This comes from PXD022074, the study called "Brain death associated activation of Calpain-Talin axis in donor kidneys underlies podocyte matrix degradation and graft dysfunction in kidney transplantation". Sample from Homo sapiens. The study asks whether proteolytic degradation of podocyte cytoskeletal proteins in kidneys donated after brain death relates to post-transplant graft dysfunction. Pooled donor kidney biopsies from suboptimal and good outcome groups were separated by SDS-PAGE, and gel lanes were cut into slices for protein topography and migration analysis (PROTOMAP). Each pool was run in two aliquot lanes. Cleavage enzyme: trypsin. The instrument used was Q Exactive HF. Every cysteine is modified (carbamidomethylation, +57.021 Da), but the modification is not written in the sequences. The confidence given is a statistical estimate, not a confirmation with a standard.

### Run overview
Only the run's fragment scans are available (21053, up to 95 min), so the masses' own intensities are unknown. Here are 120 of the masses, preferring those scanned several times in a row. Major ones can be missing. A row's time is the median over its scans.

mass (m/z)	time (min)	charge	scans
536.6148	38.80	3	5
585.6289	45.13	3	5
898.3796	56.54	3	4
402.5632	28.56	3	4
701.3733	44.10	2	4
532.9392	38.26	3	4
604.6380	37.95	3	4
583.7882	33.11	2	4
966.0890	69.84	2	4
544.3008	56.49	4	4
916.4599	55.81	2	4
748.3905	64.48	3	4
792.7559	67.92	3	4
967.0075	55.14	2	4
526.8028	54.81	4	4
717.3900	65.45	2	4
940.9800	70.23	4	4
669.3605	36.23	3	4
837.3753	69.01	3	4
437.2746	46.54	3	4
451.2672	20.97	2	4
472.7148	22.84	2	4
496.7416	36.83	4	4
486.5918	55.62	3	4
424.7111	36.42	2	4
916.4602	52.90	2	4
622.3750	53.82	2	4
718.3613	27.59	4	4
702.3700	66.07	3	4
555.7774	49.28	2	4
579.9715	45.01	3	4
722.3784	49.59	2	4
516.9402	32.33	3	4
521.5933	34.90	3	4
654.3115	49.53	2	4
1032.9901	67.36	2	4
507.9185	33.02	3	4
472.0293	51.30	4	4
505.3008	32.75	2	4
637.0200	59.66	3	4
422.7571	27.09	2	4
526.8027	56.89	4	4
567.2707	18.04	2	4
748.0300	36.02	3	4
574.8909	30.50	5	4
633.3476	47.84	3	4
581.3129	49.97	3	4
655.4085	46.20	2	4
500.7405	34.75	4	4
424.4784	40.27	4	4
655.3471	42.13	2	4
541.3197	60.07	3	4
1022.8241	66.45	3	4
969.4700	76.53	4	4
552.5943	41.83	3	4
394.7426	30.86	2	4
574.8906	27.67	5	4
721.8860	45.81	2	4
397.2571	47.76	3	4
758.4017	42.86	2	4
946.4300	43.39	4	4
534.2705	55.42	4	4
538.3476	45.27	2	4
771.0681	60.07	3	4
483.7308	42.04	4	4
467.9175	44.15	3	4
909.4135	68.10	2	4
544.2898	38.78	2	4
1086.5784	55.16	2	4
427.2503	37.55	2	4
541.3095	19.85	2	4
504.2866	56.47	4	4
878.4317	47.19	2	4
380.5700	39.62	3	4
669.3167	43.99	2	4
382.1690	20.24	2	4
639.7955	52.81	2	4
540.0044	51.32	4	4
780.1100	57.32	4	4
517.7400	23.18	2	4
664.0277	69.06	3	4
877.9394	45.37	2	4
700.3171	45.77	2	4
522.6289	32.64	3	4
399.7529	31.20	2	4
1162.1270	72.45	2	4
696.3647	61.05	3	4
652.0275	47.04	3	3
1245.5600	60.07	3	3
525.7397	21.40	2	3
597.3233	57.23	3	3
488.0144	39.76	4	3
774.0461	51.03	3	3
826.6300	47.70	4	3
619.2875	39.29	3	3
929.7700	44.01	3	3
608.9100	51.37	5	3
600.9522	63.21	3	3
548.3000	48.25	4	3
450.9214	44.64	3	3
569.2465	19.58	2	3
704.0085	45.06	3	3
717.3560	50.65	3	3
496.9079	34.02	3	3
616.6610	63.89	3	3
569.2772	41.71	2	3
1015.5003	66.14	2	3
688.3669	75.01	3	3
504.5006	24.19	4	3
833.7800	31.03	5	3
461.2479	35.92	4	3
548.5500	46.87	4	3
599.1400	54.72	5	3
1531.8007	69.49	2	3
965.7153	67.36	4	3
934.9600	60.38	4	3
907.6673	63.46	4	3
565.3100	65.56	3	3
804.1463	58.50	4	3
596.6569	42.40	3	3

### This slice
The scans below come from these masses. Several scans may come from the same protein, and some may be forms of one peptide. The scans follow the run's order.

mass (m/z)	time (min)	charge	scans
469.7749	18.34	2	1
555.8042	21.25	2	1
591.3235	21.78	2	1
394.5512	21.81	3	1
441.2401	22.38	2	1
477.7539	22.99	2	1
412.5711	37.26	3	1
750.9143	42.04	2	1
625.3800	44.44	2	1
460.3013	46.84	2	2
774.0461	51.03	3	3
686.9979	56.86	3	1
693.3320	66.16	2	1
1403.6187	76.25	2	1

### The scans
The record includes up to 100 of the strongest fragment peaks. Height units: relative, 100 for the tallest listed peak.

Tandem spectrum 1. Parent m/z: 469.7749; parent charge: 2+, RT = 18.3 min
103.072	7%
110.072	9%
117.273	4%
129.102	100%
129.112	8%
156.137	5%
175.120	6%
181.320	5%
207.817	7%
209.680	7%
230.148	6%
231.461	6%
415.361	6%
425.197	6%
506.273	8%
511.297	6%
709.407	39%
Best match: KTATFKSR [good, 90%]
Annotation: 129.112 (immonium R) | 175.120 (y1+) | 230.148 (b2+) | 709.407 (y6+)

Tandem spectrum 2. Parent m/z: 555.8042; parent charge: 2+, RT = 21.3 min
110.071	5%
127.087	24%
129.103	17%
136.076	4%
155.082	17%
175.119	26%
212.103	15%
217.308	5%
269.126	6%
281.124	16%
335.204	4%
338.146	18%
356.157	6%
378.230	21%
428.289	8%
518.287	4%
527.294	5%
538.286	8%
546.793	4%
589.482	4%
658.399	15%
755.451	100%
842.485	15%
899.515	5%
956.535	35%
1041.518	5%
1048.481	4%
Best match: GPGGSPGGLQKR [firm, 99%]
Annotation: 127.087 (a2+) | 155.082 (b2+) | 175.119 (y1+) | 212.103 (b3+) | 269.126 (b4+) | 338.146 (b5-H2O+) | 356.157 (b5+) | 378.230 (y7++) | 518.287 (y11-H2O++) | 527.294 (y11++) | 658.399 (y6+) | 755.451 (y7+) | 842.485 (y8+) | 899.515 (y9+) | 956.535 (y10+)

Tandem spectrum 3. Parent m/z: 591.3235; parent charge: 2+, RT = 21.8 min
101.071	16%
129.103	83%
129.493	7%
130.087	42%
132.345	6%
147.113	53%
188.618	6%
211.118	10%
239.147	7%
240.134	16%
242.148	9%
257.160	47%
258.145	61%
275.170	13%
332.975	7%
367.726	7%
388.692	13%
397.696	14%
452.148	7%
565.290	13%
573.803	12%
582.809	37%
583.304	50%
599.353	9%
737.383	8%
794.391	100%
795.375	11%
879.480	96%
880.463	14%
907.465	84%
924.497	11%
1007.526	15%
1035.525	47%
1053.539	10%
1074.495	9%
Best match: ARGPGGSPGGLQK [good, 90%]
Annotation: 101.071 (immonium Q) | 129.103 (y1-H2O+) | 130.087 (y1-NH3+) | 147.113 (y1+) | 211.118 (b2-NH3+) | 242.148 (internal LQ) | 257.160 (y2-H2O+) | 258.145 (y2-NH3+) | 275.170 (y2+) | 388.692 (b10-H2O++) | 397.696 (b10++) | 565.290 (b7-H2O+) | 582.809 (p-NH3++) | 583.304 (b7+) | 599.353 (y6+) | 737.383 (b9+) | 794.391 (b10+) | 879.480 (y10-H2O+) | 880.463 (y10-NH3+) | 907.465 (b11+) | 1035.525 (b12+)

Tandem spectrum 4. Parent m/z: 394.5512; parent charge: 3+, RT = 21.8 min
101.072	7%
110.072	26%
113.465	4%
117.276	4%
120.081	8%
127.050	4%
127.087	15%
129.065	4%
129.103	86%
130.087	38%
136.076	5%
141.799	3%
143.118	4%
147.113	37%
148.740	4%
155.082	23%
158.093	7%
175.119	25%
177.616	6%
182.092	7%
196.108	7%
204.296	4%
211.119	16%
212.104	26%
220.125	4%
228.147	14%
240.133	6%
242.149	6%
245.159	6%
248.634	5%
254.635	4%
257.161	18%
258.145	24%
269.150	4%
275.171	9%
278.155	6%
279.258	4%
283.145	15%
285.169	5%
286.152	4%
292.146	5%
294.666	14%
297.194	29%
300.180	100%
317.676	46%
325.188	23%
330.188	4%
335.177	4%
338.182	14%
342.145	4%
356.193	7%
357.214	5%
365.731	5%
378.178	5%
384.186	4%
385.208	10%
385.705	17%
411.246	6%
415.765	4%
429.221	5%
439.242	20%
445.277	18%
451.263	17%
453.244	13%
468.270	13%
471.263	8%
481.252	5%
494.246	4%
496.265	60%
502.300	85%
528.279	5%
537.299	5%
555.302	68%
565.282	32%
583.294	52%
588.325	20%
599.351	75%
The same neutral mass as scan 3, at another charge and at about the same time. The peaks in common include that scan's b7+, y1+, y2+ and y6+.
Best match: ARGPGGSPGGLQK [firm, 99%]
Annotation: 101.072 (immonium Q) | 127.087 (internal GP-CO) | 129.103 (y1-H2O+) | 130.087 (y1-NH3+) | 147.113 (y1+) | 155.082 (internal GP) | 211.119 (b2-NH3+) | 212.104 (internal GPG) | 220.125 (b5++) | 228.147 (b2+) | 242.149 (internal LQ) | 248.634 (b6++) | 257.161 (y2-H2O+) | 258.145 (y2-NH3+) | 275.171 (y2+) | 283.145 (b7-H2O++) | 285.169 (b3+) | 292.146 (b7++) | 300.180 (y6++) | 325.188 (internal PGGL) | 335.177 (y7-NH3++) | 356.193 (internal GGLQ) | 411.246 (a5+) | 439.242 (b5+) | 445.277 (y4+) | 453.244 (internal PGGLQ) | 468.270 (a6+) | 496.265 (b6+) | 502.300 (y5+) | 555.302 (a7+) | 565.282 (b7-H2O+) | 583.294 (b7+) | 599.351 (y6+)

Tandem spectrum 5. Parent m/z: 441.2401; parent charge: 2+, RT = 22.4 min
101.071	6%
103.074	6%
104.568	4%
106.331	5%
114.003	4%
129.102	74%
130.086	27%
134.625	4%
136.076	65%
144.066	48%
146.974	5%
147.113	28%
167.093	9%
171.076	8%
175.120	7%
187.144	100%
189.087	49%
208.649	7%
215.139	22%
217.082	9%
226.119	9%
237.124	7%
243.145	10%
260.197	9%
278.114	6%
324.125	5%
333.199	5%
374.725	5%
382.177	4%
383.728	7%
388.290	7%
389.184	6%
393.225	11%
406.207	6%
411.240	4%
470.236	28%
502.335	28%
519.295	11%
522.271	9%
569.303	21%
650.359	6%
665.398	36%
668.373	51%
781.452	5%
Best match: DTYNKLK [good, 95%]
Annotation: 129.102 (y1-H2O+) | 130.086 (y1-NH3+) | 136.076 (immonium Y) | 147.113 (y1+) | 189.087 (a2+) | 217.082 (b2+) | 260.197 (y2+) | 333.199 (y5++) | 374.725 (y6-H2O++) | 383.728 (y6++) | 388.290 (y3+) | 406.207 (internal YNK) | 502.335 (y4+) | 519.295 (internal YNKL) | 665.398 (y5+)

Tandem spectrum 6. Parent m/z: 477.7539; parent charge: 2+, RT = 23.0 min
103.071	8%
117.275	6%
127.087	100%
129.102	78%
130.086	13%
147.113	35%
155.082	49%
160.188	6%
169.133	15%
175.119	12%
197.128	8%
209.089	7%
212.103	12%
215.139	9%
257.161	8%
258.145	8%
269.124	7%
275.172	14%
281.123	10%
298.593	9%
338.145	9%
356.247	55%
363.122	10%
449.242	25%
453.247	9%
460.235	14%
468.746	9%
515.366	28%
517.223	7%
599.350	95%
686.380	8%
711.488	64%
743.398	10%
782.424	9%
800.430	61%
Compared with scan 2, the neutral mass is about 156.10 Da lighter. Shared peaks include that scan's b2+, b3+ and b4+. Moved by the same mass, divided by the ion's charge: that scan's y7+ to 599.350 (y6+ here), y8+ to 686.380 (y7+ here), y9+ to 743.398 (y8+ here), y10+ to 800.430 (y9+ here), y11++ to 449.242 (y10++ here).
Best match: GPGGSPGGLQK [firm, 99%]
Annotation: 127.087 (a2+) | 129.102 (y1-H2O+) | 130.086 (y1-NH3+) | 147.113 (y1+) | 155.082 (b2+) | 212.103 (b3+) | 257.161 (y2-H2O+) | 258.145 (y2-NH3+) | 269.124 (b4+) | 275.172 (y2+) | 338.145 (b5-H2O+) | 449.242 (y10++) | 453.247 (internal PGGLQ) | 468.746 (p-H2O++) | 599.350 (y6+) | 686.380 (y7+) | 743.398 (y8+) | 782.424 (y9-H2O+) | 800.430 (y9+)

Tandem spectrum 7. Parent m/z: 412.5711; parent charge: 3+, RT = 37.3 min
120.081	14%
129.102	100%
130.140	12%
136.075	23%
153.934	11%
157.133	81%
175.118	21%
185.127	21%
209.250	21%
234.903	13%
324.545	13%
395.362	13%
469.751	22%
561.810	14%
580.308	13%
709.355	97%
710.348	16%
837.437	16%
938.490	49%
Best match: LAITKEELYR [firm, 99%]
Annotation: 136.075 (immonium Y) | 157.133 (a2+) | 175.118 (y1+) | 185.127 (b2+) | 469.751 (y7++) | 561.810 (y9++) | 580.308 (y4+) | 709.355 (y5+) | 837.437 (y6+) | 938.490 (y7+)

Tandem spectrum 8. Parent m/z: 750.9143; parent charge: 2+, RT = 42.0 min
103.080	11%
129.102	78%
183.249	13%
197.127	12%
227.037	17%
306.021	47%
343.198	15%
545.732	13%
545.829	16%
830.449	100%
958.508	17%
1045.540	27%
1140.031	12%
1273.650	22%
Best match: KVDLSQPLIATCR [good, 90%]
Annotation: 343.198 (b3+) | 830.449 (y7+) | 958.508 (y8+) | 1045.540 (y9+) | 1273.650 (y11+)

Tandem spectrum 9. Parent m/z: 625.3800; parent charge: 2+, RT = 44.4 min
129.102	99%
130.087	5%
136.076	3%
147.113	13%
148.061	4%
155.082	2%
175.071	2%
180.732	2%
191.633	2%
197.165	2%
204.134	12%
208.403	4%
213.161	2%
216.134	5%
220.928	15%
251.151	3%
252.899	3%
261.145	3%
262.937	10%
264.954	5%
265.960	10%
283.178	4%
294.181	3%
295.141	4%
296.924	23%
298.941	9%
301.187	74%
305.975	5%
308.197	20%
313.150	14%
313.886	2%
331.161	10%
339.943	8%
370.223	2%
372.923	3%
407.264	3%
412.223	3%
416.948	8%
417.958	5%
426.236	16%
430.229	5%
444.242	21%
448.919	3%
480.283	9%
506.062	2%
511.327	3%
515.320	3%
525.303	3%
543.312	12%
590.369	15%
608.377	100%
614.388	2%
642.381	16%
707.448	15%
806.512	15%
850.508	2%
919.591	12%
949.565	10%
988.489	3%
Best match: DSKIVVPPLPGK [firm, 99%]
Annotation: 129.102 (y1-H2O+) | 130.087 (y1-NH3+) | 147.113 (y1+) | 155.082 (internal PG) | 175.071 (a2+) | 204.134 (y2+) | 213.161 (internal IV) | 216.134 (internal SK) | 283.178 (y3-H2O+) | 294.181 (internal VPP) | 301.187 (y3+) | 308.197 (internal PPL) | 313.150 (b3-H2O+) | 331.161 (b3+) | 370.223 (b7++) | 407.264 (internal VPPL) | 426.236 (b4-H2O+) | 444.242 (b4+) | 511.327 (y5+) | 515.320 (a5+) | 525.303 (b5-H2O+) | 543.312 (b5+) | 608.377 (y6+) | 614.388 (a6+) | 642.381 (b6+) | 707.448 (y7+) | 806.512 (y8+) | 919.591 (y9+) | 949.565 (b9+)

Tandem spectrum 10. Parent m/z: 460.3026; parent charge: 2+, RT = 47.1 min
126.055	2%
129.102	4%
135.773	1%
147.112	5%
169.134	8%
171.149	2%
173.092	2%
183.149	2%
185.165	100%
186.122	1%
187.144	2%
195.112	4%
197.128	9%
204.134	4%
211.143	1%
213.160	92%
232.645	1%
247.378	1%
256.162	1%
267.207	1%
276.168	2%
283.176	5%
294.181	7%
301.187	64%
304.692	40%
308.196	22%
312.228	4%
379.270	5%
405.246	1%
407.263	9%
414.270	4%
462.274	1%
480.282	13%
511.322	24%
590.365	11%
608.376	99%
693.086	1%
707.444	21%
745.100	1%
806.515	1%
Relative to scan 9, this peptide measures about 330.15 Da lighter. The peaks in common include that scan's y1+, y2+, y3+, y5+, y6+, y7+ and y8+. Moved by the same mass: that scan's b5+ to 213.160 (b2+ here), b6+ to 312.228 (b3+ here).
Best match: IVVPPLPGK [firm, 99%]
Annotation: 129.102 (y1-H2O+) | 147.112 (y1+) | 169.134 (internal VP-CO) | 183.149 (internal PL-CO) | 185.165 (a2+) | 186.122 (y2-H2O+) | 195.112 (internal PP) | 197.128 (internal VP) | 204.134 (y2+) | 211.143 (internal PL) | 213.160 (b2+) | 283.176 (y3-H2O+) | 294.181 (internal VPP) | 301.187 (y3+) | 304.692 (y6++) | 308.196 (internal PPL) | 312.228 (b3+) | 405.246 (internal PPLP) | 407.263 (internal VPPL) | 414.270 (y4+) | 462.274 (internal PPLPG) | 511.322 (y5+) | 608.376 (y6+) | 707.444 (y7+) | 806.515 (y8+)

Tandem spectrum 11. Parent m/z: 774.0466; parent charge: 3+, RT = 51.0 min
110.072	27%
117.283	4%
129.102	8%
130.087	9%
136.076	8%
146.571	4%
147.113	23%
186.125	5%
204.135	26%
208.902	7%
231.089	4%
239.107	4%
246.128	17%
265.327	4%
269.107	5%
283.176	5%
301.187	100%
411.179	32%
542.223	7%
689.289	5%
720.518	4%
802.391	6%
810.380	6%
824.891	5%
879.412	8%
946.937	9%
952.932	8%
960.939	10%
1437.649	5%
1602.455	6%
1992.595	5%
Best match: CLHMFLQEEAIDRNYVPGK [good, 90%]
Annotation: 110.072 (immonium H) | 129.102 (y1-H2O+) | 130.087 (y1-NH3+) | 136.076 (immonium Y) | 147.113 (y1+) | 186.125 (y2-H2O+) | 204.135 (y2+) | 246.128 (a2+) | 269.107 (internal HM) | 283.176 (y3-H2O+) | 301.187 (y3+) | 411.179 (b3+) | 542.223 (b4+) | 689.289 (b5+) | 879.412 (b14++) | 960.939 (b15++)

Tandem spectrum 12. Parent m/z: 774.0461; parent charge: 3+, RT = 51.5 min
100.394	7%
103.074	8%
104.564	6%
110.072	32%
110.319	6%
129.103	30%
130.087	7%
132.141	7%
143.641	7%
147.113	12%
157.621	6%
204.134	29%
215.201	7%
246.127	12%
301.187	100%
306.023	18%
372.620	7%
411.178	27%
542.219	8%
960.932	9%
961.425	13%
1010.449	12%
The same precursor as scan 11 and at about the same time. Recurring here: that scan's b3+, b4+, b15++, y1+, y2+ and y3+.
Best match: CLHMFLQEEAIDRNYVPGK [good, 90%]
Annotation: 110.072 (immonium H) | 129.103 (y1-H2O+) | 130.087 (y1-NH3+) | 147.113 (y1+) | 204.134 (y2+) | 246.127 (a2+) | 301.187 (y3+) | 411.178 (b3+) | 542.219 (b4+) | 960.932 (b15++) | 961.425 (b15++ isotope)

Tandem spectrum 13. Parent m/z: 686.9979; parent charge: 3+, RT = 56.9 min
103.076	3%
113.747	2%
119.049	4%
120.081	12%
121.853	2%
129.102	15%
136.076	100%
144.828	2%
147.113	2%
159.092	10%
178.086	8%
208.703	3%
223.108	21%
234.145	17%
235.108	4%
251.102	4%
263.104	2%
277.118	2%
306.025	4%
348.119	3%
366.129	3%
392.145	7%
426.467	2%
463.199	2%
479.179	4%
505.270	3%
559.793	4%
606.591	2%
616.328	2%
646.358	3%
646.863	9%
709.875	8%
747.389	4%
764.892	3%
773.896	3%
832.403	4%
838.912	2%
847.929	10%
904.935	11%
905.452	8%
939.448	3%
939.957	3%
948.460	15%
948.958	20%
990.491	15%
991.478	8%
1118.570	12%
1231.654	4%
Best match: YSDFEWLKNELERDSK [firm, 99%]
Annotation: 120.081 (immonium F) | 129.102 (y1-H2O+) | 136.076 (immonium Y) | 147.113 (y1+) | 159.092 (immonium W) | 223.108 (a2+) | 234.145 (y2+) | 235.108 (internal DF-CO) | 251.102 (b2+) | 263.104 (internal DF) | 277.118 (internal FE) | 348.119 (b3-H2O+) | 366.129 (b3+) | 392.145 (internal DFE) | 463.199 (internal FEW) | 479.179 (internal SDFE) | 505.270 (y4+) | 559.793 (y9++) | 616.328 (y10++) | 747.389 (y6+) | 764.892 (y12-H2O++) | 773.896 (y12++) | 838.912 (y13-NH3++) | 904.935 (y14++) | 939.448 (y15-H2O++) | 939.957 (y15-NH3++) | 948.460 (y15++) | 948.958 (y15++ isotope) | 990.491 (y8+) | 1118.570 (y9+) | 1231.654 (y10+)

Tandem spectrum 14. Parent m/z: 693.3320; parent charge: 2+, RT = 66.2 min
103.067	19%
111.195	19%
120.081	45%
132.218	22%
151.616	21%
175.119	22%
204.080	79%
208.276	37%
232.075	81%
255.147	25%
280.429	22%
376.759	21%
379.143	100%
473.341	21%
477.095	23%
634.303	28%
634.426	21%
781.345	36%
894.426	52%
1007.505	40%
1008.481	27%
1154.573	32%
Best match: CAFLLFCMAPR [firm, 99%]
Annotation: 120.081 (immonium F) | 175.119 (y1+) | 204.080 (a2+) | 232.075 (b2+) | 255.147 (y2-NH3+) | 379.143 (b3+) | 781.345 (y6+) | 894.426 (y7+) | 1007.505 (y8+) | 1154.573 (y9+)

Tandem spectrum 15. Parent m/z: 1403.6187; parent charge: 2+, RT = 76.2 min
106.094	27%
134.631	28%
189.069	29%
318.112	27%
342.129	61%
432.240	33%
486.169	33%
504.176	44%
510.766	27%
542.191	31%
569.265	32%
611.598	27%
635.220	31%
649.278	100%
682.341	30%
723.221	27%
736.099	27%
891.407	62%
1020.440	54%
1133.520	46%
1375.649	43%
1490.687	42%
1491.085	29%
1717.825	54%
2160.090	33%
Best match: GMEADMPDEINIDELLELESEEER [good, 90%]
Annotation: 189.069 (b2+) | 318.112 (b3+) | 342.129 (internal PDE) | 486.169 (b5-H2O+) | 504.176 (b5+) | 635.220 (b6+) | 649.278 (y5+) | 682.341 (internal PDEINI) | 891.407 (y7+) | 1020.440 (y8+) | 1133.520 (y9+) | 1375.649 (y11+) | 1490.687 (y12+) | 1717.825 (y14+)

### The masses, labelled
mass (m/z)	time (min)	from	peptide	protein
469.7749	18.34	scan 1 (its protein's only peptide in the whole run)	KTATFKSR	CIC (rests on one peptide)
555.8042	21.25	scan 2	GPGGSPGGLQKR	PPP1R14A
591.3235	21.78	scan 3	ARGPGGSPGGLQK	PPP1R14A
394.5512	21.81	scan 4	ARGPGGSPGGLQK	PPP1R14A
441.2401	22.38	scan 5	DTYNKLK	CD9 (or a close relative)
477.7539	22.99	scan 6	GPGGSPGGLQK	PPP1R14A
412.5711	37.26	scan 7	LAITKEELYR	ARL5B
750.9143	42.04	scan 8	KVDLSQPLIATCR	TST
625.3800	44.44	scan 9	DSKIVVPPLPGK	SNX12
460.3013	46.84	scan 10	IVVPPLPGK	SNX12
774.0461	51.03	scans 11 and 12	CLHMFLQEEAIDRNYVPGK	SNX12
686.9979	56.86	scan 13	YSDFEWLKNELERDSK	SNX12
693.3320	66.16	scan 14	CAFLLFCMAPR	REEP6
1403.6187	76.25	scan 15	GMEADMPDEINIDELLELESEEER	PPP1R14A

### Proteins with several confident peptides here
- Scans 2, 3, 4, 6 and 15: 4 peptides of Protein phosphatase 1 regulatory subunit 14A (PPP1R14A, Q96A00). These scans cover residues 20-33 and 66-89 of its 147 residues.
- Scans 9, 10, 11, 12 and 13: 4 peptides of Sorting nexin-12 (SNX12, Q9UMY4). These scans cover residues 72-96 and 141-159 of its 162 residues.